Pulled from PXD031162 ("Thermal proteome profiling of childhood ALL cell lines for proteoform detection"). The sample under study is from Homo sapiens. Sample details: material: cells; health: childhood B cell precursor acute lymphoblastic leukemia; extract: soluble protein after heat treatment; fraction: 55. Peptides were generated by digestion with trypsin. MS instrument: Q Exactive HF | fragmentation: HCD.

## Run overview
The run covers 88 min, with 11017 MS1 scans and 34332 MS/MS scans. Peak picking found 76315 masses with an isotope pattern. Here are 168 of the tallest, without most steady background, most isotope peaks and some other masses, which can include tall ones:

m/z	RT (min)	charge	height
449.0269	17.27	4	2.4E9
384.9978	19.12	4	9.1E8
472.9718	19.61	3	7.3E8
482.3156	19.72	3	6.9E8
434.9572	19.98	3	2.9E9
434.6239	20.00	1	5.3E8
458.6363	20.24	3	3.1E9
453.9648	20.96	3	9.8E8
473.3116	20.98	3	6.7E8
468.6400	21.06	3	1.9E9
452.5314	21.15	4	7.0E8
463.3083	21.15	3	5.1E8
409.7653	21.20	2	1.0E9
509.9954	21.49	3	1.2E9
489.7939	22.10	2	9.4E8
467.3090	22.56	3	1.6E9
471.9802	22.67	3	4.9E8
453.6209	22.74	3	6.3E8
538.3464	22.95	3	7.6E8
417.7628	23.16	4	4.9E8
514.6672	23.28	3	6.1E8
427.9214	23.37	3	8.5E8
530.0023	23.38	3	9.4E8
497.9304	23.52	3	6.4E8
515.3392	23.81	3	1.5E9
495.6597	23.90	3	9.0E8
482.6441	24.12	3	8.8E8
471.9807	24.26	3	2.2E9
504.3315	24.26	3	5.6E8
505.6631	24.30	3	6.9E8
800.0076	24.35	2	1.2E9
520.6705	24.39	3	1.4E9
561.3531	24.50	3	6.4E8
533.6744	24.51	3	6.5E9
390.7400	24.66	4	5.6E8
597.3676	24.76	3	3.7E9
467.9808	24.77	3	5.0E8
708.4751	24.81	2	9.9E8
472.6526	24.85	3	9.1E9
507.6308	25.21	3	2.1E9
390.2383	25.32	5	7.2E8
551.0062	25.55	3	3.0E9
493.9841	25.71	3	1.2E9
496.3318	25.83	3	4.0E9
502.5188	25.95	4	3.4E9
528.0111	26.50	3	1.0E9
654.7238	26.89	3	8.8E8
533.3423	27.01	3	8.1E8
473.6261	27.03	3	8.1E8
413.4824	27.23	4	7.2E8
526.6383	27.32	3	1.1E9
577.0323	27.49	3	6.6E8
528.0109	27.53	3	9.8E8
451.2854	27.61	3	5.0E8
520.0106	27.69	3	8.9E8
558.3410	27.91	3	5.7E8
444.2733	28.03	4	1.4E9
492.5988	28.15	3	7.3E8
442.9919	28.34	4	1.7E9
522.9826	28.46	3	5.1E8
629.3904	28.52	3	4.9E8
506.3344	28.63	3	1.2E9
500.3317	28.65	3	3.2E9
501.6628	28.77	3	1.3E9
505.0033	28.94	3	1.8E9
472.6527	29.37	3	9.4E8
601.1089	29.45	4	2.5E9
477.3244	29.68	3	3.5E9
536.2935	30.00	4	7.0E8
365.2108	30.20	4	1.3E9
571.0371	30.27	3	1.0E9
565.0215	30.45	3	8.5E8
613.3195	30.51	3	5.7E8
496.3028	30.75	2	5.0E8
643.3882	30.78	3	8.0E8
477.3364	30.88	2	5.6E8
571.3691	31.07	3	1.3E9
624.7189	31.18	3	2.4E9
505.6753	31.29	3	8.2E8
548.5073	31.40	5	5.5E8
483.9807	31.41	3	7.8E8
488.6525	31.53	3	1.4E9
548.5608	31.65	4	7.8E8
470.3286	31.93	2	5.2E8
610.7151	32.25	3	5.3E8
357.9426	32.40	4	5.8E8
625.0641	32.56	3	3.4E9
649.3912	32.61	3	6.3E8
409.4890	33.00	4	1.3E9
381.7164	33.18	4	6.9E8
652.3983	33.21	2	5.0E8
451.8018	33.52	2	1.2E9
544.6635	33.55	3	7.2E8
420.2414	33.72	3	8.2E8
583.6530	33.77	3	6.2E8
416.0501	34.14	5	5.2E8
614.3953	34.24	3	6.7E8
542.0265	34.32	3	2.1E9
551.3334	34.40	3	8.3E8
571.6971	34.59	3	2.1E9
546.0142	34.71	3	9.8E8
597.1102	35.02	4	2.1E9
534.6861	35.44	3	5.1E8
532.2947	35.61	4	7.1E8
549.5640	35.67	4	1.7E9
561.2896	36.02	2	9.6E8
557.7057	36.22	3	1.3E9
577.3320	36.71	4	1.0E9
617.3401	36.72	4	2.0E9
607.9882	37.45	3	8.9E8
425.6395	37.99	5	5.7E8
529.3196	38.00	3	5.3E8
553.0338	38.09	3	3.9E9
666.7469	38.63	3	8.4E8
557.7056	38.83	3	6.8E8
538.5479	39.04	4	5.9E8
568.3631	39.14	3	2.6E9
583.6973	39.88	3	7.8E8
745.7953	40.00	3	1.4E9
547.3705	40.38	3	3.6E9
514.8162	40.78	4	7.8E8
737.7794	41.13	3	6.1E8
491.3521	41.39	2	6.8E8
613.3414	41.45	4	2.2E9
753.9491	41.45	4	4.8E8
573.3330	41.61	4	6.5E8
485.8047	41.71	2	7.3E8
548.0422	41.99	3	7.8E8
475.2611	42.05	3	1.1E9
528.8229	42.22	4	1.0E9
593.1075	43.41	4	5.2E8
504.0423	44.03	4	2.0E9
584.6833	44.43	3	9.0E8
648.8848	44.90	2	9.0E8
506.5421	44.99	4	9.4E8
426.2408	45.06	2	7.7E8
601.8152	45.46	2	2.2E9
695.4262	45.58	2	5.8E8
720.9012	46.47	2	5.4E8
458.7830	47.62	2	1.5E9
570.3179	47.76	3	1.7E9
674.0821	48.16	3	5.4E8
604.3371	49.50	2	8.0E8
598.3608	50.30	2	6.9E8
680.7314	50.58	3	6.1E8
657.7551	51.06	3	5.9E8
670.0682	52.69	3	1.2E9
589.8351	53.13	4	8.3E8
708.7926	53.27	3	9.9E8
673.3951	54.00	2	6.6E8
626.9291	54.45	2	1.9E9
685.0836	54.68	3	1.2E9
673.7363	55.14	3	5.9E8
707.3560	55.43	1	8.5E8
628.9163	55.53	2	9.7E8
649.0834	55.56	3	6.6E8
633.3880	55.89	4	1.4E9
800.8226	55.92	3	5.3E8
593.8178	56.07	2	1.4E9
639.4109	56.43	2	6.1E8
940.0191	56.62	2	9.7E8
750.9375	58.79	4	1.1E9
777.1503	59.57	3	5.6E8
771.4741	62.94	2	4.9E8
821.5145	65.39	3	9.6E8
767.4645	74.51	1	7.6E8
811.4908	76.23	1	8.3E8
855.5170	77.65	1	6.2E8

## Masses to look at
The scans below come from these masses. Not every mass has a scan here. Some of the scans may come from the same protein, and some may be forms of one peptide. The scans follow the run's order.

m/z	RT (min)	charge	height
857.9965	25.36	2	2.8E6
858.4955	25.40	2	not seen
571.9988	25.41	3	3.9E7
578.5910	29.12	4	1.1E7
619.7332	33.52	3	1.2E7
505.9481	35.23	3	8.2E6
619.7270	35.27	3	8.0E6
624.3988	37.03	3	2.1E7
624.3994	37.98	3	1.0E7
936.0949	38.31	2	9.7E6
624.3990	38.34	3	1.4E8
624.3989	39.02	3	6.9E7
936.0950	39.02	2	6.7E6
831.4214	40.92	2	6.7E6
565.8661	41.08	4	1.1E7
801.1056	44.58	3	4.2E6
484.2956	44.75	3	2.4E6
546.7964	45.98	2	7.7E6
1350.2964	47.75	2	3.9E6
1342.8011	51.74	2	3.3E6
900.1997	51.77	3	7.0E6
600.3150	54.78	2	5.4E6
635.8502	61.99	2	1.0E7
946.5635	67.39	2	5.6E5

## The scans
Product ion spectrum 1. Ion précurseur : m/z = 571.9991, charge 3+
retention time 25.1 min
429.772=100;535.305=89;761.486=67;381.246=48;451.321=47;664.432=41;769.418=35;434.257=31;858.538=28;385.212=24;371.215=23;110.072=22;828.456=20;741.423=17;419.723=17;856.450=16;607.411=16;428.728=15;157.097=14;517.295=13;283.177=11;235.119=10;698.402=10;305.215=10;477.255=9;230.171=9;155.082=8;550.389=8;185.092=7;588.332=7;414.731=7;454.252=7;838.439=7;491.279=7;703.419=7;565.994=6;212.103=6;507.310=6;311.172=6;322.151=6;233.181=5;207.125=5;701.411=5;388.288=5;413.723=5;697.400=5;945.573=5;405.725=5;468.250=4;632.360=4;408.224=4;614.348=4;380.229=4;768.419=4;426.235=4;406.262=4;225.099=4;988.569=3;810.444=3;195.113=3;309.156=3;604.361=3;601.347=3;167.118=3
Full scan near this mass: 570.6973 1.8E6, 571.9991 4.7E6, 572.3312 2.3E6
Peaks accounted for:
| m/z | ion |
|---|---|
| 110.072 | imm H |
| 155.082 | internal PG |
| 157.097 | internal GV |
| 167.118 | internal PP-28 |
| 185.092 | internal SP |
| 195.113 | internal PP |
| 207.125 | internal PH-28 |
| 212.103 | internal PGG |
| 225.099 | internal HS |
| 235.119 | internal PH |
| 305.215 | whole tag |
| 309.156 | internal PPGG |
| 311.172 | internal PGGV |
| 322.151 | internal PHS |
| 381.246 | y5(2+) |
| 385.212 | b4(2+) |
| 406.262 | a1 |
| 408.224 | internal PPGGV |
| 419.723 | b5-18(2+) |
| 428.728 | b5(2+) |
| 429.772 | y6(2+) |
| 434.257 | b1 |
| 451.321 | y1 |
| 468.250 | b6-18(2+) |
| 477.255 | b6(2+) |
| 507.310 | a2 |
| 517.295 | b2-18 |
| 535.305 | b2 |
| 550.389 | y2 |
| 565.994 | prec-18(3+) |
| 604.361 | a3 |
| 607.411 | y3 |
| 614.348 | b3-18 |
| 632.360 | b3 |
| 664.432 | y4 |
| 741.423 | a4 |
| 761.486 | y5 |
| 769.418 | b4 |
| 828.456 | a5 |
| 838.439 | b5-18 |
| 856.450 | b5 |
| 858.538 | y6 |
| 945.573 | y7 |
Peptide call: (+304.21)-ETPHSPPGGVK(+304.21)
Probability: 99%
Runners-up: nothing close

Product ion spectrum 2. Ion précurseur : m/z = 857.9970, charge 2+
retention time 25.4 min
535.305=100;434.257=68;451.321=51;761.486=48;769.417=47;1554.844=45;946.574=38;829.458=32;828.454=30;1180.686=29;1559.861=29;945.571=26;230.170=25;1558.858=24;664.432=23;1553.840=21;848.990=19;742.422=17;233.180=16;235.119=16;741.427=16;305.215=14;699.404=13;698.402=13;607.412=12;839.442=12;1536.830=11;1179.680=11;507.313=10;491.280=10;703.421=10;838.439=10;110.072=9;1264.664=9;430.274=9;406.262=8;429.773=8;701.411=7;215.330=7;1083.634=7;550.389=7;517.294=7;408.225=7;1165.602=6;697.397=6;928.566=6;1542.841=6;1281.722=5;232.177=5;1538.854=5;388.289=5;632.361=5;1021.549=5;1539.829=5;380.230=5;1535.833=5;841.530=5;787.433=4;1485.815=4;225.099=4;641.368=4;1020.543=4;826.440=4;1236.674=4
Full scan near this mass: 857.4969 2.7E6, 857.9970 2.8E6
Peaks accounted for:
| m/z | ion |
|---|---|
| 110.072 | imm H |
| 225.099 | internal HS |
| 235.119 | internal PH |
| 305.215 | whole tag |
| 406.262 | a1 |
| 408.225 | internal PPGGV |
| 429.773 | y6(2+) |
| 430.274 | y6(2+) iso1 |
| 434.257 | b1 |
| 451.321 | y1 |
| 507.313 | a2 |
| 517.294 | b2-18 |
| 535.305 | b2 |
| 550.389 | y2 |
| 607.412 | y3 |
| 632.361 | b3 |
| 664.432 | y4 |
| 741.427 | a4 |
| 761.486 | y5 |
| 769.417 | b4 |
| 838.439 | b5-18 |
| 839.442 | b5-18 iso1 |
| 945.571 | y7 |
| 946.574 | y7 iso1 |
| 1179.680 | y9 |
| 1180.686 | y9 iso1 |
Peptide call: (+304.21)-ETPHSPPGGVK(+304.21) via the M+1 peak
Probability: 99%
Runners-up: nothing close

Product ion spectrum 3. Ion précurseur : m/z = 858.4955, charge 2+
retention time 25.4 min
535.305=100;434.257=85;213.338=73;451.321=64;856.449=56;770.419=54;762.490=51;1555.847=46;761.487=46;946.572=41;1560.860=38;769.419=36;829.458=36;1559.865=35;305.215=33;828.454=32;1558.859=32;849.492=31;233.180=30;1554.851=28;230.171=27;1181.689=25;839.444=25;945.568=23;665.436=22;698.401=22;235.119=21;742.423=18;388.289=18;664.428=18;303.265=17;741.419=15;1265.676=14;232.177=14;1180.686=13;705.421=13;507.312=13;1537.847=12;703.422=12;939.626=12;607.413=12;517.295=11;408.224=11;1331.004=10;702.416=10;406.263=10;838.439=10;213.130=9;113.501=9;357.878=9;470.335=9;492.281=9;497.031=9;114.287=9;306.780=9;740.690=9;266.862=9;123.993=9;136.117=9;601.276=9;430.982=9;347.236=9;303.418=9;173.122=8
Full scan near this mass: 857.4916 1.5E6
Peaks accounted for:
| m/z | ion |
|---|---|
| 305.215 | whole tag |
| 406.263 | a1 |
| 408.224 | internal PPGGV |
| 434.257 | b1 |
| 451.321 | y1 |
| 507.312 | a2 |
| 517.295 | b2-18 |
| 535.305 | b2 |
| 607.413 | y3 |
| 664.428 | y4 |
| 665.436 | y4 iso1 |
| 741.419 | a4 |
| 742.423 | a4 iso1 |
| 761.487 | y5 |
| 762.490 | y5 iso1 |
| 769.419 | b4 |
| 770.419 | b4 iso1 |
| 828.454 | a5 |
| 829.458 | a5 iso1 |
| 838.439 | b5-18 |
| 839.444 | b5-18 iso1 |
| 856.449 | b5 |
| 945.568 | y7 |
| 946.572 | y7 iso1 |
Peptide call: (+304.21)-ETPHSPPGGVK(+304.21) via the M+2 peak
Probability: 99%
Runners-up: nothing close

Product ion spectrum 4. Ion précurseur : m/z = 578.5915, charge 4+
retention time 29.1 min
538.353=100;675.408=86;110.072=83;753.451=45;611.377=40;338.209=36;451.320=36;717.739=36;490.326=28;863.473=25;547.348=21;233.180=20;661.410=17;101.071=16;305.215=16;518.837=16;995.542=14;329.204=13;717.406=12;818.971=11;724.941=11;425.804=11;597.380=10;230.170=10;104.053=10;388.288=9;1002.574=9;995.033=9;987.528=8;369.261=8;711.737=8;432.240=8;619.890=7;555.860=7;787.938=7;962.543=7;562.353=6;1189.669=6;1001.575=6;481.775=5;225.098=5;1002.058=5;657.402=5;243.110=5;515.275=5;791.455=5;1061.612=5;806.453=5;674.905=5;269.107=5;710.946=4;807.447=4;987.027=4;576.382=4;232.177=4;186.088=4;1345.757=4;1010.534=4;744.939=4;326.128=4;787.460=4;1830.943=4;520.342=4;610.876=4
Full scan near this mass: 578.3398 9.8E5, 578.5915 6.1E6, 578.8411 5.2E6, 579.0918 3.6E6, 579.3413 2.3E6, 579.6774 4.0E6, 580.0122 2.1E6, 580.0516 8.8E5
Peaks accounted for:
| m/z | ion |
|---|---|
| 101.071 | imm Q |
| 104.053 | imm M |
| 110.072 | imm H |
| 186.088 | internal GQ |
| 225.098 | internal HS |
| 243.110 | internal GGQ |
| 269.107 | internal MH |
| 305.215 | whole tag |
| 326.128 | internal GMH |
| 329.204 | y3-18(2+) |
| 338.209 | y3(2+) |
| 369.261 | b1(2+) |
| 425.804 | b2(2+) |
| 432.240 | y5(2+) |
| 451.320 | y1 |
| 481.775 | y6(2+) |
| 490.326 | b3(2+) |
| 518.837 | b4(2+) |
| 520.342 | y2-18 |
| 538.353 | y2 |
| 547.348 | b5(2+) |
| 611.377 | b6(2+) |
| 657.402 | y3-18 |
| 675.408 | y3 |
| 724.941 | b8(2+) |
| 744.939 | b9-17(2+) |
| 753.451 | b9(2+) |
| 806.453 | y4 |
| 818.971 | b10(2+) |
| 863.473 | y5 |
| 962.543 | y6 |
Peptide call: (+304.21)-K(+304.21)LEGGQQVGMHSK(+304.21)
Probability: 99%
Runners-up: nothing close

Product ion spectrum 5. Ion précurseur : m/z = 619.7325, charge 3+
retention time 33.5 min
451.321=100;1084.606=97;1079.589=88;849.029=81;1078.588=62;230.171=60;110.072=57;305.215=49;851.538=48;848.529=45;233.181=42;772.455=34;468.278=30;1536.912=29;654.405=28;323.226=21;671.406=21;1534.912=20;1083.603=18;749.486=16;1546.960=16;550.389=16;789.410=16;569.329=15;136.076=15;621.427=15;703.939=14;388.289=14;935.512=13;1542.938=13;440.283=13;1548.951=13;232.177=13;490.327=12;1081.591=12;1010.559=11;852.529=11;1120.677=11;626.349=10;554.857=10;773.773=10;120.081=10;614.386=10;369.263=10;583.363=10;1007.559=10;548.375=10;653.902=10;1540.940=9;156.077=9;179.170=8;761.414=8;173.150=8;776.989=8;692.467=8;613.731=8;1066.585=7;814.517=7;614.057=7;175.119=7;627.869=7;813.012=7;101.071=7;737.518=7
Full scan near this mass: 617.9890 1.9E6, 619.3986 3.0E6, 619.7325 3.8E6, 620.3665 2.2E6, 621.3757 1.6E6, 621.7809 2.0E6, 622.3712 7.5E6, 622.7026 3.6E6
Peaks accounted for:
| m/z | ion |
|---|---|
| 305.215 | whole tag |
| 369.263 | b1(2+) |
| 451.321 | y1 |
| 490.327 | b3(2+) |
| 550.389 | y2 |
| 554.857 | b4(2+) |
| 583.363 | b5(2+) |
| 613.731 | prec-18(3+) |
| 614.057 | prec-17(3+) |
| 614.386 | prec-17(3+) iso1 |
| 621.427 | y3 |
| 654.405 | b7(2+) |
| 692.467 | y4 |
| 703.939 | b8(2+) |
| 737.518 | b1 |
| 749.486 | y5 |
| 1007.559 | y7 |
Peptide call: (+304.21)-K(+304.21)LEEGAAVK(+304.21)
Probability: 90%
Runners-up: nothing close

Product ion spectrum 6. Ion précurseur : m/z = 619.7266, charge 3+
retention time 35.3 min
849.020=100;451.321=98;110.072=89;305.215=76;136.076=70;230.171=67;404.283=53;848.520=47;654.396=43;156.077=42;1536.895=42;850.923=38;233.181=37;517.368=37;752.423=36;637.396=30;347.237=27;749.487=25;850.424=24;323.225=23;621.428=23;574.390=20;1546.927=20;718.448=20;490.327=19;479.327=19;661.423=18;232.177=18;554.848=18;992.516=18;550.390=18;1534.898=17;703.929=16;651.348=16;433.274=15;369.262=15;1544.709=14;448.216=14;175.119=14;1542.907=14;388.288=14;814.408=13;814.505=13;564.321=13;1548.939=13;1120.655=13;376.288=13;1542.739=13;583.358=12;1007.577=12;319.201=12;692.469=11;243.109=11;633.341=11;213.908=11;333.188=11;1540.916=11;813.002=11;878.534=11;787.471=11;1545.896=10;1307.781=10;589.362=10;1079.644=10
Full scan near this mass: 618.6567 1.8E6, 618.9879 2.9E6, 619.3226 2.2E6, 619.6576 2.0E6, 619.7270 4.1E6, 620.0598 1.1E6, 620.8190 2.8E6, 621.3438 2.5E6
Same precursor as scan 5, but 2 min later. Recurring here: scan 5's b7(2+), b8(2+), y1, y2, y3, y4, y5 and y7.
Peaks accounted for:
| m/z | ion |
|---|---|
| 305.215 | whole tag |
| 369.262 | b1(2+) |
| 451.321 | y1 |
| 490.327 | b3(2+) |
| 550.390 | y2 |
| 554.848 | b4(2+) |
| 583.358 | b5(2+) |
| 621.428 | y3 |
| 654.396 | b7(2+) |
| 692.469 | y4 |
| 703.929 | b8(2+) |
| 749.487 | y5 |
| 878.534 | y6 |
| 1007.577 | y7 |
| 1120.655 | y8 |
| 1307.781 | b7 |
Peptide call: (+304.21)-K(+304.21)LEEGAAVK(+304.21)
Probability: 99%
Runners-up: nothing close

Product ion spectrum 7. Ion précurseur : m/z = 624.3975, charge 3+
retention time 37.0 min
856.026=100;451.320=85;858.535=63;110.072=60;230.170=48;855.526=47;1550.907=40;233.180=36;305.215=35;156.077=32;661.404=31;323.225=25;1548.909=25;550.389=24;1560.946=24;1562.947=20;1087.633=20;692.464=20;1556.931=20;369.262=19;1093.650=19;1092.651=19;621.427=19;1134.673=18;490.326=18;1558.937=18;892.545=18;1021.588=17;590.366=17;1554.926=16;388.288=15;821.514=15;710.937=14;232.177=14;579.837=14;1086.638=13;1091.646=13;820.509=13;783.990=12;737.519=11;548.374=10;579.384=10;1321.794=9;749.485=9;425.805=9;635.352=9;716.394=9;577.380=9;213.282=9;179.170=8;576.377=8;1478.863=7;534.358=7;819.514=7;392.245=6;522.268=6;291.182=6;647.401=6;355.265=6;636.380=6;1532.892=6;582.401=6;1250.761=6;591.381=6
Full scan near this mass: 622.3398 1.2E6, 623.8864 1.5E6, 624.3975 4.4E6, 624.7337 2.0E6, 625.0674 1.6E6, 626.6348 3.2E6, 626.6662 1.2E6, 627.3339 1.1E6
Relative to scan 5, this peptide measures about 14.00 Da heavier. Shared peaks include scan 5's b1, b1(2+), b3(2+), y1, y2, y3, y4 and y5. Shifted by that mass, divided by the ion's charge: scan 5's b5(2+) to 590.366, b7(2+) to 661.404, b8(2+) to 710.937.
Peaks accounted for:
| m/z | ion |
|---|---|
| 305.215 | whole tag |
| 369.262 | b1(2+) |
| 425.805 | b2(2+) |
| 451.320 | y1 |
| 490.326 | b3(2+) |
| 550.389 | y2 |
| 590.366 | b5(2+) |
| 621.427 | y3 |
| 661.404 | b7(2+) |
| 692.464 | y4 |
| 710.937 | b8(2+) |
| 737.519 | b1 |
| 749.485 | y5 |
| 892.545 | y6 |
| 1021.588 | y7 |
| 1134.673 | y8 |
| 1250.761 | b6 |
| 1321.794 | b7 |
Peptide call: (+304.21)-K(+304.21)LEE(+14.02)GAAVK(+304.21)
Probability: 90%
Runners-up: nothing close

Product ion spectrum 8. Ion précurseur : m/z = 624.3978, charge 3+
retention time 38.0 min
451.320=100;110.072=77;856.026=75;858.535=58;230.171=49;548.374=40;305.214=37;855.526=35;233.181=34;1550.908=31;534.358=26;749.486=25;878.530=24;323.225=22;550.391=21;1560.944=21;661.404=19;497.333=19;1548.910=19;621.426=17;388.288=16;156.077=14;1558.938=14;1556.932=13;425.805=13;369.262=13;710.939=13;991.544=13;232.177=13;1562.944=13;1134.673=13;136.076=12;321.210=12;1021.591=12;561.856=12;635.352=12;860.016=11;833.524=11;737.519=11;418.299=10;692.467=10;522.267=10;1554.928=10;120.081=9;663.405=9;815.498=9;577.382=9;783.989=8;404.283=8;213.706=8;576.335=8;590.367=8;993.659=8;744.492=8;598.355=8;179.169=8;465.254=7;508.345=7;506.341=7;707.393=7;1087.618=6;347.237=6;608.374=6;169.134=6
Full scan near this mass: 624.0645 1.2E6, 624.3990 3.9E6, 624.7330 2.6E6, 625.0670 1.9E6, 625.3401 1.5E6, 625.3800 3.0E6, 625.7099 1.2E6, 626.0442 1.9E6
The same precursor as scan 7. A modification may sit on another residue here, which would move the fragments between the two sites. Recurring here: scan 7's b8(2+), y1, y2, y3, y4, y5, y7 and y8.
Peaks accounted for:
| m/z | ion |
|---|---|
| 305.214 | whole tag |
| 369.262 | b1(2+) |
| 425.805 | b2(2+) |
| 451.320 | y1 |
| 497.333 | b3(2+) |
| 550.391 | y2 |
| 561.856 | b4(2+) |
| 590.367 | b5(2+) |
| 621.426 | y3 |
| 661.404 | b7(2+) |
| 692.467 | y4 |
| 710.939 | b8(2+) |
| 737.519 | b1 |
| 749.486 | y5 |
| 878.530 | y6 |
| 993.659 | b3 |
| 1021.591 | y7 |
| 1134.673 | y8 |
Peptide call: (+304.21)-K(+304.21)LE(+14.02)EGAAVK(+304.21)
Probability: 90%
Runners-up: nothing close

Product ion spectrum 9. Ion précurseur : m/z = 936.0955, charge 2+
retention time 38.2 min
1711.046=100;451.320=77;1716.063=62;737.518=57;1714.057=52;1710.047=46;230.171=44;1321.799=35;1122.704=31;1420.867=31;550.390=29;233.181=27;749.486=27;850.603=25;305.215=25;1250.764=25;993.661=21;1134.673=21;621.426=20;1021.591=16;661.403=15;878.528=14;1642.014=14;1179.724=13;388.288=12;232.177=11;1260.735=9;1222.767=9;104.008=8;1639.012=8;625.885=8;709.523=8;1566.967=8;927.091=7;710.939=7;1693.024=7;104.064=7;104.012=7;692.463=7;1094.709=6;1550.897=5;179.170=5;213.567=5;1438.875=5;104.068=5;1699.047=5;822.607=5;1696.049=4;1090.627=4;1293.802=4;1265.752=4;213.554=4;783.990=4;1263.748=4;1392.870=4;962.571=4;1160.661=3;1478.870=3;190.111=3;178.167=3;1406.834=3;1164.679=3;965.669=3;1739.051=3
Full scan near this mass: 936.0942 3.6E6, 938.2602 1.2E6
Same neutral mass as scan 8, in a different charge state and at about the same time. Shared peaks include that scan's y1, y2, y3, y4, y5, y6, y7 and y8.
Peaks accounted for:
| m/z | ion |
|---|---|
| 305.215 | whole tag |
| 451.320 | y1 |
| 550.390 | y2 |
| 621.426 | y3 |
| 625.885 | b6(2+) |
| 661.403 | b7(2+) |
| 692.463 | y4 |
| 709.523 | a1 |
| 710.939 | b8(2+) |
| 737.518 | b1 |
| 749.486 | y5 |
| 822.607 | a2 |
| 850.603 | b2 |
| 878.528 | y6 |
| 927.091 | prec-18(2+) |
| 965.669 | a3 |
| 993.661 | b3 |
| 1021.591 | y7 |
| 1094.709 | a4 |
| 1122.704 | b4 |
| 1134.673 | y8 |
| 1179.724 | b5 |
| 1222.767 | a6 |
| 1250.764 | b6 |
| 1293.802 | a7 |
| 1321.799 | b7 |
| 1392.870 | a8 |
| 1420.867 | b8 |
Peptide call: (+304.21)-K(+304.21)LE(+14.02)EGAAVK(+304.21)
Probability: 90%
Runners-up: nothing close

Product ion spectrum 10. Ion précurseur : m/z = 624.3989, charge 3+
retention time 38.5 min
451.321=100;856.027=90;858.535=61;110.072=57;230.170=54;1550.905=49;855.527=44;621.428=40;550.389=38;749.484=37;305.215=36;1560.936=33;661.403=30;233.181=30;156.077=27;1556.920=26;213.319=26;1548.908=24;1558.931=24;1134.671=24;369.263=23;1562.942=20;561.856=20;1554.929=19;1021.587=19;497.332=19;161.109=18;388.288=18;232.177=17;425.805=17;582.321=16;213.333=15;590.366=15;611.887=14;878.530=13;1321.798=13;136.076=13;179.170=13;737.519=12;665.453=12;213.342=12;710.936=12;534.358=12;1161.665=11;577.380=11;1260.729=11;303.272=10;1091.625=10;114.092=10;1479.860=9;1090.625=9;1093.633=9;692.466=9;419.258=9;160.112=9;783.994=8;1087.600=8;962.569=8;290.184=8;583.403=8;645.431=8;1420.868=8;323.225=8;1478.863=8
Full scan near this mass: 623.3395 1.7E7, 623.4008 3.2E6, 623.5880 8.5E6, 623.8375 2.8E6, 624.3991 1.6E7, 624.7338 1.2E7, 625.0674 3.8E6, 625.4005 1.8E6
The same neutral mass as scan 9, in a different charge state and at about the same time. Shared peaks include scan 9's y1, y2, y3, y4, y5, y6, y7 and y8.
Peaks accounted for:
| m/z | ion |
|---|---|
| 305.215 | whole tag |
| 369.263 | b1(2+) |
| 425.805 | b2(2+) |
| 451.321 | y1 |
| 497.332 | b3(2+) |
| 550.389 | y2 |
| 561.856 | b4(2+) |
| 590.366 | b5(2+) |
| 621.428 | y3 |
| 661.403 | b7(2+) |
| 692.466 | y4 |
| 710.936 | b8(2+) |
| 737.519 | b1 |
| 749.484 | y5 |
| 878.530 | y6 |
| 1021.587 | y7 |
| 1134.671 | y8 |
| 1321.798 | b7 |
| 1420.868 | b8 |
Peptide call: (+304.21)-K(+304.21)LE(+14.02)EGAAVK(+304.21)
Probability: 90%
Runners-up: nothing close

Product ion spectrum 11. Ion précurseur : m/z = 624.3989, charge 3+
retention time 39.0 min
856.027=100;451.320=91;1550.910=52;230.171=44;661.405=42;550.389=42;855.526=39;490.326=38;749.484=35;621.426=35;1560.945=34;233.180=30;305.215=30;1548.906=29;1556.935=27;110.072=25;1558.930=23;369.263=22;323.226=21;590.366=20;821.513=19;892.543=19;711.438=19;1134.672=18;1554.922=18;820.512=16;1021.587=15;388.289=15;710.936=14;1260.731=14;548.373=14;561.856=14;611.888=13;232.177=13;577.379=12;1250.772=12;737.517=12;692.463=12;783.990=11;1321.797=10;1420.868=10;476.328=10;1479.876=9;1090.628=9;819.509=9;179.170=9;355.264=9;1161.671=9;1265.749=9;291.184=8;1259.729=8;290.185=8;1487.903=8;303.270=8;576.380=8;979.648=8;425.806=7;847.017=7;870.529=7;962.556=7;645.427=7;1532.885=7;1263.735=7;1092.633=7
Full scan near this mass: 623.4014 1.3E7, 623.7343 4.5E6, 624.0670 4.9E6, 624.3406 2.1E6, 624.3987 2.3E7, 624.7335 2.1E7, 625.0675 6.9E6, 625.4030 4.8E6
The same precursor as scan 10. A modification may sit on another residue here, which would move the fragments between the two sites. The peaks in common include scan 10's b8(2+), y1, y2, y3, y4, y5, y7 and y8.
Peaks accounted for:
| m/z | ion |
|---|---|
| 305.215 | whole tag |
| 369.263 | b1(2+) |
| 425.806 | b2(2+) |
| 451.320 | y1 |
| 490.326 | b3(2+) |
| 550.389 | y2 |
| 561.856 | b4(2+) |
| 590.366 | b5(2+) |
| 621.426 | y3 |
| 661.405 | b7(2+) |
| 692.463 | y4 |
| 710.936 | b8(2+) |
| 711.438 | b8(2+) iso1 |
| 737.517 | b1 |
| 749.484 | y5 |
| 892.543 | y6 |
| 979.648 | b3 |
| 1021.587 | y7 |
| 1134.672 | y8 |
| 1250.772 | b6 |
| 1321.797 | b7 |
| 1420.868 | b8 |
Peptide call: (+304.21)-K(+304.21)LEE(+14.02)GAAVK(+304.21)
Probability: 90%
Runners-up: nothing close

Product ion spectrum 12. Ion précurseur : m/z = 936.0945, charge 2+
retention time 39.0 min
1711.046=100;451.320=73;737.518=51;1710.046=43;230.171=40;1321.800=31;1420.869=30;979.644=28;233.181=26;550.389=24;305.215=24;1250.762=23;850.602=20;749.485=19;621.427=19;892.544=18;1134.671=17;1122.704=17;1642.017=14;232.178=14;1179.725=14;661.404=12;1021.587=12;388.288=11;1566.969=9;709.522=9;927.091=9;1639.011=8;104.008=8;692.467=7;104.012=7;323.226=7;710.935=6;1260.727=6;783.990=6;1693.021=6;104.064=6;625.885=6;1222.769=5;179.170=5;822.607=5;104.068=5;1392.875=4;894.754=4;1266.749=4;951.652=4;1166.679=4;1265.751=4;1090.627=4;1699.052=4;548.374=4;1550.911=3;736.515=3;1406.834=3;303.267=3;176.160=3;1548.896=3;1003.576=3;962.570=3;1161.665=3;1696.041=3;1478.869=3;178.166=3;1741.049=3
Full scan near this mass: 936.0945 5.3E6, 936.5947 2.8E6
The same neutral mass as scan 10, in a different charge state. A modification may sit on another residue here, which would move the fragments between the two sites. Shared peaks include scan 10's b8(2+), y1, y2, y3, y4, y5, y7 and y8.
Peaks accounted for:
| m/z | ion |
|---|---|
| 305.215 | whole tag |
| 451.320 | y1 |
| 550.389 | y2 |
| 621.427 | y3 |
| 625.885 | b6(2+) |
| 661.404 | b7(2+) |
| 692.467 | y4 |
| 709.522 | a1 |
| 710.935 | b8(2+) |
| 737.518 | b1 |
| 749.485 | y5 |
| 822.607 | a2 |
| 850.602 | b2 |
| 892.544 | y6 |
| 927.091 | prec-18(2+) |
| 951.652 | a3 |
| 979.644 | b3 |
| 1003.576 | y7-18 |
| 1021.587 | y7 |
| 1122.704 | b4 |
| 1134.671 | y8 |
| 1179.725 | b5 |
| 1222.769 | a6 |
| 1250.762 | b6 |
| 1321.800 | b7 |
| 1392.875 | a8 |
| 1420.869 | b8 |
Peptide call: (+304.21)-K(+304.21)LEE(+14.02)GAAVK(+304.21)
Probability: 90%
Runners-up: nothing close

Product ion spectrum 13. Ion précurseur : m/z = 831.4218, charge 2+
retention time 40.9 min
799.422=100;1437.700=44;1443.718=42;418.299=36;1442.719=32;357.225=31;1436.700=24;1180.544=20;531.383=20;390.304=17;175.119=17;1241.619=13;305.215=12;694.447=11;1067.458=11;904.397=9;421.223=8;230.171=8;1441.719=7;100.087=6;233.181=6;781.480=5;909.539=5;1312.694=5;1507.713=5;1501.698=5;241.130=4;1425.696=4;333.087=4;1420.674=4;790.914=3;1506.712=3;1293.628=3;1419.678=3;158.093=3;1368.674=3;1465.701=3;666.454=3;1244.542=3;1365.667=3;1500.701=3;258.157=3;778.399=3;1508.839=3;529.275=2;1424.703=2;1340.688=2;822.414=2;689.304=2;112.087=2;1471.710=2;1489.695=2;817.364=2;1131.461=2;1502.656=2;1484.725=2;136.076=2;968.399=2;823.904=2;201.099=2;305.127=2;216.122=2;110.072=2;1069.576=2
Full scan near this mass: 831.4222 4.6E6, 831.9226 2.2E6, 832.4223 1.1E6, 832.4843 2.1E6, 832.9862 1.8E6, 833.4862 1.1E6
Peaks accounted for:
| m/z | ion |
|---|---|
| 112.087 | imm R-17 |
| 136.076 | imm Y |
| 158.093 | y1-17 |
| 175.119 | y1 |
| 258.157 | y2-64 |
| 305.127 | y2-17 |
| 305.215 | whole tag |
| 333.087 | internal C(+57.02)GD |
| 357.225 | y3-64 |
| 390.304 | a1 |
| 418.299 | b1 |
| 421.223 | y3 |
| 529.275 | y5-64 |
| 531.383 | b2 |
| 666.454 | a3 |
| 689.304 | y6-64 |
| 694.447 | b3 |
| 781.480 | b4 |
| 799.422 | prec-64(2+) |
| 817.364 | y7-64 |
| 822.414 | prec-18(2+) |
| 904.397 | y8-64 |
| 909.539 | b5 |
| 968.399 | y8 |
| 1067.458 | y9-64 |
| 1069.576 | b6 |
| 1131.461 | y9 |
| 1180.544 | y10-64 |
| 1241.619 | b8 |
| 1244.542 | y10 |
| 1312.694 | a9 |
| 1340.688 | b9 |
Peptide call: (+304.21)-ILYSQC(+57.02)GDVM(+15.99)R
Probability: 99%
Runners-up: nothing close

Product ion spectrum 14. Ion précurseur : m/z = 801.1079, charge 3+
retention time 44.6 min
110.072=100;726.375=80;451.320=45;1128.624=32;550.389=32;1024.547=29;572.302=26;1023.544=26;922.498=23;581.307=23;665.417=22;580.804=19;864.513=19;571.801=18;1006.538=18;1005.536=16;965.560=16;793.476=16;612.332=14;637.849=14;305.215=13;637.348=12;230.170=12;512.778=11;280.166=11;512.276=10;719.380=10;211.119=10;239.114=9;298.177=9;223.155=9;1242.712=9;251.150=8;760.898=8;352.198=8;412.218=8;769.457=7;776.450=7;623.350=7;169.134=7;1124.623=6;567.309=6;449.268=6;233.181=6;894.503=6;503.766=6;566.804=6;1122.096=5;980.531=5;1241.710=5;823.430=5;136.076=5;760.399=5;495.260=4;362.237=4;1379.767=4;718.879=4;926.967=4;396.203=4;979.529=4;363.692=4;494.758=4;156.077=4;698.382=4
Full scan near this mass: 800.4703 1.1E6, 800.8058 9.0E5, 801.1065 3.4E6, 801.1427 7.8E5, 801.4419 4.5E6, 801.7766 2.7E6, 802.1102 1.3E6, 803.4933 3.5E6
Peaks accounted for:
| m/z | ion |
|---|---|
| 110.072 | imm H |
| 136.076 | imm Y |
| 211.119 | internal TH-28 |
| 223.155 | internal HI-28 |
| 239.114 | internal TH |
| 251.150 | internal HI |
| 280.166 | internal PVT-18 |
| 298.177 | internal PVT |
| 305.215 | whole tag |
| 352.198 | internal THI |
| 362.237 | b1 |
| 412.218 | internal NPVT |
| 449.268 | b2 |
| 451.320 | y1 |
| 550.389 | y2 |
| 571.801 | b8-18(2+) |
| 580.804 | b8(2+) |
| 581.307 | b8(2+) iso1 |
| 612.332 | b3 |
| 637.348 | b9(2+) |
| 637.849 | b9(2+) iso1 |
| 665.417 | y3 |
| 698.382 | a4 |
| 718.879 | b10(2+) |
| 726.375 | b4 |
| 760.399 | b11-18(2+) |
| 760.898 | b11-17(2+) |
| 776.450 | y4-17 |
| 793.476 | y4 |
| 823.430 | b5 |
| 864.513 | y5 |
| 894.503 | a6 |
| 922.498 | b6 |
| 965.560 | y6 |
| 1005.536 | b7-18 |
| 1006.538 | b7-18 iso1 |
| 1023.544 | b7 |
| 1024.547 | b7 iso1 |
| 1128.624 | y7 |
| 1241.710 | y8 |
Peptide call: (+304.21)-GSYNPVTHIYTAQDVK(+304.21)
Probability: 99%
Runners-up: nothing close

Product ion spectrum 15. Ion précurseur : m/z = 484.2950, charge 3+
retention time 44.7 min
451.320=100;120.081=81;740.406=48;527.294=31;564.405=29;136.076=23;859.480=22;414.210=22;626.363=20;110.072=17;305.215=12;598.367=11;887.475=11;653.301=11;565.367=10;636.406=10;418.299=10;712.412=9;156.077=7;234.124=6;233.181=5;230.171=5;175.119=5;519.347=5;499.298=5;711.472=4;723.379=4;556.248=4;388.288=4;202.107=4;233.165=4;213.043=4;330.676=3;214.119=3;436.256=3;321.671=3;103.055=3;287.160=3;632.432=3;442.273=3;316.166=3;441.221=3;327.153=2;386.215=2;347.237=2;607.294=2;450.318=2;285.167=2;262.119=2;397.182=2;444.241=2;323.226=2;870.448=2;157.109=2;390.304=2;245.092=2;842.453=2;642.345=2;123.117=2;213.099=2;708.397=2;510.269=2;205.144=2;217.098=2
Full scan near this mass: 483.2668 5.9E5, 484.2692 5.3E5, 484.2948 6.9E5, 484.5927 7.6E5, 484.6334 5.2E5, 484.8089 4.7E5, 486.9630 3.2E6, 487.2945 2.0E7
Peaks accounted for:
| m/z | ion |
|---|---|
| 120.081 | imm F |
| 214.119 | internal VN |
| 234.124 | internal NF-28 |
| 262.119 | internal NF |
| 285.167 | b2 |
| 305.215 | whole tag |
| 386.215 | a3 |
| 397.182 | b3-17 |
| 414.210 | b3 |
| 444.241 | b7(2+) |
| 451.320 | y1 |
| 499.298 | a4 |
| 510.269 | b4-17 |
| 527.294 | b4 |
| 564.405 | y2 |
| 598.367 | a5 |
| 626.363 | b5 |
| 711.472 | y3 |
| 712.412 | a6 |
| 723.379 | b6-17 |
| 740.406 | b6 |
| 859.480 | a7 |
| 870.448 | b7-17 |
| 887.475 | b7 |
Peptide call: RQELVNFLK(+304.21)
Probability: 99%
Runners-up: nothing close

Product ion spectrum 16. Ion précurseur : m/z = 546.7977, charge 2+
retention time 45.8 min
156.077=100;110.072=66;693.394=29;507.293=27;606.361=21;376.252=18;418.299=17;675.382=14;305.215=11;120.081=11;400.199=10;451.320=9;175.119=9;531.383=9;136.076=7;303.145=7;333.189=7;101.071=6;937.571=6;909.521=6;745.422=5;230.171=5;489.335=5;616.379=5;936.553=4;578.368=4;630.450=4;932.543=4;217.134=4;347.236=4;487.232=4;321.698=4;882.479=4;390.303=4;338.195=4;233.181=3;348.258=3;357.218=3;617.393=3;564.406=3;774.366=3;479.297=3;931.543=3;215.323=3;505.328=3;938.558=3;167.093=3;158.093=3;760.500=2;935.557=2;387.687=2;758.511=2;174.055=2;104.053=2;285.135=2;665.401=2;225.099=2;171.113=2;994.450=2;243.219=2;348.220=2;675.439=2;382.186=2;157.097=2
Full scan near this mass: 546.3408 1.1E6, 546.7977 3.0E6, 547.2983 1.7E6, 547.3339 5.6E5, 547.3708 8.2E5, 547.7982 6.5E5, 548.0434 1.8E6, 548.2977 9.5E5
Peaks accounted for:
| m/z | ion |
|---|---|
| 104.053 | imm M |
| 110.072 | imm H |
| 120.081 | imm F |
| 156.077 | y1 |
| 285.135 | y2-18 |
| 303.145 | y2 |
| 305.215 | whole tag |
| 348.258 | a1 |
| 376.252 | b1 |
| 382.186 | y3-18 |
| 400.199 | y3 |
| 479.297 | a2 |
| 487.232 | y4 |
| 507.293 | b2 |
| 578.368 | a3 |
| 606.361 | b3 |
| 665.401 | a4 |
| 675.382 | b4-18 |
| 693.394 | b4 |
Peptide call: (+304.21)-AMVSPFH
Probability: 99%
Runners-up: nothing close

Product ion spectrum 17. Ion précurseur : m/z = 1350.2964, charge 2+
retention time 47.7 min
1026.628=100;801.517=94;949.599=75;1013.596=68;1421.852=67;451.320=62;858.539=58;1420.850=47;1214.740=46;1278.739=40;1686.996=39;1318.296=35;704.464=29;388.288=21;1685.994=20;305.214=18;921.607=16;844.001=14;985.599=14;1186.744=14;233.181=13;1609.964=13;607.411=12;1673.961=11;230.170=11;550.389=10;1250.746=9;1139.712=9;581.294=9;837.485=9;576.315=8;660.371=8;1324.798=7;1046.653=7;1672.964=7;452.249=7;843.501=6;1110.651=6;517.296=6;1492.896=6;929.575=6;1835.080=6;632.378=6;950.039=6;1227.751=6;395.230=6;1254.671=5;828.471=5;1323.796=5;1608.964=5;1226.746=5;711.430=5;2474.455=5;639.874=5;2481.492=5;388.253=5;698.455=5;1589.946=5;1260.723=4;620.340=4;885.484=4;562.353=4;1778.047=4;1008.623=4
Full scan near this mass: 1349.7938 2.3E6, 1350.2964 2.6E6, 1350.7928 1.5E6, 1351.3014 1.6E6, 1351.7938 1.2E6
Peaks accounted for:
| m/z | ion |
|---|---|
| 305.214 | whole tag |
| 395.230 | internal PPSL |
| 451.320 | y1 |
| 452.249 | b1 |
| 517.296 | b2-64 |
| 550.389 | y2 |
| 562.353 | internal EK(+304.21) |
| 581.294 | b2 |
| 607.411 | y3 |
| 698.455 | internal K(+304.21)PPA |
| 704.464 | y4 |
| 801.517 | y5 |
| 828.471 | b10-17(2+) |
| 843.501 | y15(2+) |
| 844.001 | y15(2+) iso1 |
| 858.539 | y6 |
| 929.575 | y7 |
| 949.599 | b3-64 |
| 985.599 | a3 |
| 1013.596 | b3 |
| 1026.628 | y8 |
| 1046.653 | b4-64 |
| 1110.651 | b4 |
| 1139.712 | y9 |
| 1214.740 | b6-64 |
| 1226.746 | y10 |
| 1227.751 | y10 iso1 |
| 1250.746 | a6 |
| 1260.723 | b6-18 |
| 1278.739 | b6 |
| 1323.796 | y11 |
| 1324.798 | y11 iso1 |
| 1420.850 | y12 |
| 1421.852 | y12 iso1 |
| 1608.964 | b10-64 |
| 1609.964 | b10-64 iso1 |
| 1672.964 | b10 |
| 1673.961 | b10 iso1 |
| 1685.994 | y15 |
| 1686.996 | y15 iso1 |
Peptide call: (+304.21)-M(+15.99)EK(+304.21)PPAPPSLPAGPPGVK(+304.21) via the M+1 peak
Probability: 99%
Runners-up: nothing close

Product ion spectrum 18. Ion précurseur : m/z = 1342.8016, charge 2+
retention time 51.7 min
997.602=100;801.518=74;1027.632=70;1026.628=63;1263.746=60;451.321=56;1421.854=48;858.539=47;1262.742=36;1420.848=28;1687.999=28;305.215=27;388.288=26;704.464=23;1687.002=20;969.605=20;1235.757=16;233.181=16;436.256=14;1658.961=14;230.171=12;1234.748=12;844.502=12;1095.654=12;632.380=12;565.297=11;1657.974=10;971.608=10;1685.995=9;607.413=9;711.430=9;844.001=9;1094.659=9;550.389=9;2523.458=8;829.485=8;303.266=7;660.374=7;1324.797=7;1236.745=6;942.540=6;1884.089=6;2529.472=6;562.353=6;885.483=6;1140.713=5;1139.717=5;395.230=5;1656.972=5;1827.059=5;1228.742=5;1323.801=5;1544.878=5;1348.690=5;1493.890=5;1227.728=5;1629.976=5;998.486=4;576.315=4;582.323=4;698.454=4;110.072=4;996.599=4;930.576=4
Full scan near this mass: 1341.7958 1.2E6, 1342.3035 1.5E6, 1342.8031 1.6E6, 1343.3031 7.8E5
Peaks accounted for:
| m/z | ion |
|---|---|
| 305.215 | whole tag |
| 395.230 | internal PPSL |
| 436.256 | b1 |
| 451.321 | y1 |
| 550.389 | y2 |
| 562.353 | internal EK(+304.21) |
| 565.297 | b2 |
| 607.413 | y3 |
| 698.454 | internal K(+304.21)PPA |
| 704.464 | y4 |
| 801.518 | y5 |
| 858.539 | y6 |
| 969.605 | a3 |
| 997.602 | b3 |
| 1026.628 | y8 |
| 1027.632 | y8 iso1 |
| 1094.659 | b4 |
| 1095.654 | b4 iso1 |
| 1139.717 | y9 |
| 1140.713 | y9 iso1 |
| 1234.748 | a6 |
| 1235.757 | a6 iso1 |
| 1262.742 | b6 |
| 1263.746 | b6 iso1 |
| 1323.801 | y11 |
| 1324.797 | y11 iso1 |
| 1420.848 | y12 |
| 1421.854 | y12 iso1 |
| 1656.972 | b10 |
| 1657.974 | b10 iso1 |
| 1685.995 | y15 |
| 1687.002 | y15 iso1 |
| 1687.999 | y15 iso2 |
Peptide call: (+304.21)-MEK(+304.21)PPAPPSLPAGPPGVK(+304.21) via the M+2 peak
Probability: 99%
Runners-up: nothing close

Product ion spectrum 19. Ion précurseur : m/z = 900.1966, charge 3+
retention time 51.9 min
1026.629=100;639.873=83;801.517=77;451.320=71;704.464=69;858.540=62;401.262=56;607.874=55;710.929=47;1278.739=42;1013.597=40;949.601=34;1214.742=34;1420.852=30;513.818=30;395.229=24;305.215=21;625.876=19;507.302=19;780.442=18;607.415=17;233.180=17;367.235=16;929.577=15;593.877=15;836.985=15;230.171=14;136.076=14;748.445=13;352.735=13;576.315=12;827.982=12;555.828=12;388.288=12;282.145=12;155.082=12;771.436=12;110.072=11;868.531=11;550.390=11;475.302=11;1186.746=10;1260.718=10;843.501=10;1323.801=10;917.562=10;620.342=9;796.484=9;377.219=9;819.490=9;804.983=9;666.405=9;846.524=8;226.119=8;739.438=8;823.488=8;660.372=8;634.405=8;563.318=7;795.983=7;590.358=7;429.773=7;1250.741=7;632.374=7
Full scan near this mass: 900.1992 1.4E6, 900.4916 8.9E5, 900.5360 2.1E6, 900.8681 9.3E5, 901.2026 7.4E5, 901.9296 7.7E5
Peaks accounted for:
| m/z | ion |
|---|---|
| 155.082 | internal GP |
| 226.119 | internal PAG |
| 282.145 | internal PPS |
| 305.215 | whole tag |
| 352.735 | y4(2+) |
| 395.229 | internal PPSL |
| 401.262 | y5(2+) |
| 429.773 | y6(2+) |
| 451.320 | y1 |
| 507.302 | b3(2+) |
| 513.818 | y8(2+) |
| 550.390 | y2 |
| 555.828 | b4(2+) |
| 563.318 | internal PAPPSL |
| 607.415 | y3 |
| 639.873 | b6(2+) |
| 704.464 | y4 |
| 710.929 | y12(2+) |
| 771.436 | b9-18(2+) |
| 780.442 | b9(2+) |
| 801.517 | y5 |
| 827.982 | b10-18(2+) |
| 836.985 | b10(2+) |
| 843.501 | y15(2+) |
| 858.540 | y6 |
| 929.577 | y7 |
| 949.601 | b3-64 |
| 1013.597 | b3 |
| 1026.629 | y8 |
| 1214.742 | b6-64 |
| 1250.741 | a6 |
| 1260.718 | b6-18 |
| 1278.739 | b6 |
| 1323.801 | y11 |
| 1420.852 | y12 |
Peptide call: (+304.21)-M(+15.99)EK(+304.21)PPAPPSLPAGPPGVK(+304.21)
Probability: 99%
Runners-up: nothing close

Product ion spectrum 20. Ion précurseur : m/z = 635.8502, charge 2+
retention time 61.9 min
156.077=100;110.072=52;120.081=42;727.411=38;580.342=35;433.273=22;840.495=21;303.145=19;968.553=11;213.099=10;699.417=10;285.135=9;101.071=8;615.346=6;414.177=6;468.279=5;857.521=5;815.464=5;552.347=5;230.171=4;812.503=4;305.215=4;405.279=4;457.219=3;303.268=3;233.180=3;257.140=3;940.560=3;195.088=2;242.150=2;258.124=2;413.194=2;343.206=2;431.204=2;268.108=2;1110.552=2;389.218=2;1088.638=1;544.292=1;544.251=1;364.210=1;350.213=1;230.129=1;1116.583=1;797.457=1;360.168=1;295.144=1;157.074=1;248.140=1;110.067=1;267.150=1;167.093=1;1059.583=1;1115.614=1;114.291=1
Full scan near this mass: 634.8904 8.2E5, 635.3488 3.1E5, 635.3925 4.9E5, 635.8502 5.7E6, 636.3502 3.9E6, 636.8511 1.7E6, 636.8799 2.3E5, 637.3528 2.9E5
Peaks accounted for:
| m/z | ion |
|---|---|
| 101.071 | imm Q |
| 110.072 | imm H |
| 120.081 | imm F |
| 156.077 | y1 |
| 242.150 | internal LQ |
| 267.150 | internal FF-28 |
| 285.135 | y2-18 |
| 295.144 | internal FF |
| 303.145 | y2 |
| 305.215 | whole tag |
| 389.218 | internal FLQ |
| 405.279 | a1 |
| 413.194 | y3-18 |
| 414.177 | y3-17 |
| 431.204 | y3 |
| 433.273 | b1 |
| 544.292 | y4 |
| 552.347 | a2 |
| 580.342 | b2 |
| 699.417 | a3 |
| 727.411 | b3 |
| 812.503 | a4 |
| 840.495 | b4 |
| 940.560 | a5 |
| 968.553 | b5 |
| 1115.614 | b6 |
Peptide call: (+304.21)-QFFLQFH
Probability: 99%
Runners-up: nothing close

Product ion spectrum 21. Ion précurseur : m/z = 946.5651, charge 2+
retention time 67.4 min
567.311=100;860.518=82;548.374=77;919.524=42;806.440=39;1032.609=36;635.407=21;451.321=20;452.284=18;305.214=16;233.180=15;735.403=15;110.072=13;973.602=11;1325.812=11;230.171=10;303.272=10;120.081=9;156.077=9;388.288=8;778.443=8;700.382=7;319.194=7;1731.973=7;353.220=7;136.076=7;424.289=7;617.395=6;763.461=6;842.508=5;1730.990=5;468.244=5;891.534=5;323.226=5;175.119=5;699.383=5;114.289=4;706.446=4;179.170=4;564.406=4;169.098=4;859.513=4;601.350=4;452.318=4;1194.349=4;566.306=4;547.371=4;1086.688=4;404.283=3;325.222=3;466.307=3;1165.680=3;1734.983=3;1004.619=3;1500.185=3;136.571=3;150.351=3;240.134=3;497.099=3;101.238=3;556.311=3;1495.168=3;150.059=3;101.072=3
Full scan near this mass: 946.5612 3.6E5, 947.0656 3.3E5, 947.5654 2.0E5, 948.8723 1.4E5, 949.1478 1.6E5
Peaks accounted for:
| m/z | ion |
|---|---|
| 120.081 | imm F |
| 169.098 | internal PA |
| 240.134 | internal PAA |
| 305.214 | whole tag |
| 353.220 | internal PAAL |
| 424.289 | a1 |
| 451.321 | y1 |
| 452.284 | b1 |
| 466.307 | internal PAALL |
| 548.374 | y2 |
| 567.311 | b2 |
| 617.395 | y3-18 |
| 635.407 | y3 |
| 706.446 | y4 |
| 735.403 | b4 |
| 763.461 | y5 |
| 778.443 | a5 |
| 806.440 | b5 |
| 842.508 | y6-18 |
| 860.518 | y6 |
| 891.534 | a6 |
| 919.524 | b6 |
| 973.602 | y7 |
| 1004.619 | a7 |
| 1032.609 | b7 |
| 1086.688 | y8 |
| 1325.812 | y11 |
Peptide call: (+304.21)-FDPAALLPGASPK(+304.21)
Probability: 99%
Runners-up: nothing close

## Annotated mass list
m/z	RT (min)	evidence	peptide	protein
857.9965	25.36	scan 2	(+304.21)-ETPHSPPGGVK(+304.21) via the M+1 peak	RCSD1
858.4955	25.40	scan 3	(+304.21)-ETPHSPPGGVK(+304.21) via the M+2 peak	RCSD1
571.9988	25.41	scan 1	(+304.21)-ETPHSPPGGVK(+304.21)	RCSD1
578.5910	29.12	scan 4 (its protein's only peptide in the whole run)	(+304.21)-K(+304.21)LEGGQQVGMHSK(+304.21)	NEK9 (rests on one peptide)
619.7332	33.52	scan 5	(+304.21)-K(+304.21)LEEGAAVK(+304.21)	RCSD1
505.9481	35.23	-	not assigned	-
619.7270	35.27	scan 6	(+304.21)-K(+304.21)LEEGAAVK(+304.21)	RCSD1
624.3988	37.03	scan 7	(+304.21)-K(+304.21)LEE(+14.02)GAAVK(+304.21)	RCSD1
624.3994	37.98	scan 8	(+304.21)-K(+304.21)LE(+14.02)EGAAVK(+304.21)	RCSD1
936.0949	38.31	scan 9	(+304.21)-K(+304.21)LE(+14.02)EGAAVK(+304.21)	RCSD1
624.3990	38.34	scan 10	(+304.21)-K(+304.21)LE(+14.02)EGAAVK(+304.21)	RCSD1
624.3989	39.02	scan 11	(+304.21)-K(+304.21)LEE(+14.02)GAAVK(+304.21)	RCSD1
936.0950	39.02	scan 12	(+304.21)-K(+304.21)LEE(+14.02)GAAVK(+304.21)	RCSD1
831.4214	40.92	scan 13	(+304.21)-ILYSQC(+57.02)GDVM(+15.99)R	MYL6 (or a close relative)
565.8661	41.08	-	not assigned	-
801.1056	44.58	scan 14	(+304.21)-GSYNPVTHIYTAQDVK(+304.21)	HEXA
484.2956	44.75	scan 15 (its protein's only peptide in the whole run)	RQELVNFLK(+304.21)	PPP4R3A (rests on one peptide)
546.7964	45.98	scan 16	(+304.21)-AMVSPFH	RCSD1
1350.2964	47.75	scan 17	(+304.21)-M(+15.99)EK(+304.21)PPAPPSLPAGPPGVK(+304.21) via the M+1 peak	SF3A2
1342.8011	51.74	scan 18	(+304.21)-MEK(+304.21)PPAPPSLPAGPPGVK(+304.21) via the M+2 peak	SF3A2
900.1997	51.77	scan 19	(+304.21)-M(+15.99)EK(+304.21)PPAPPSLPAGPPGVK(+304.21)	SF3A2
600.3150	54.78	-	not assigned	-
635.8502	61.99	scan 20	(+304.21)-QFFLQFH	SF3A2
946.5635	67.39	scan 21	(+304.21)-FDPAALLPGASPK(+304.21)	RCSD1

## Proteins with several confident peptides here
- Scans 1, 2, 3, 5, 6, 7, 8, 9, 10, 11, 12, 16 and 21: 4 peptides of CapZ-interacting protein (RCSD1, Q6JBY9). These scans cover residues 95-107, 113-119 and 338-357 of its 416 residues.
- Scans 17, 18, 19 and 20: 2 peptides of Splicing factor 3A subunit 2 (SF3A2, Q15428). These scans cover residues 205-211 and 214-231 of its 464 residues.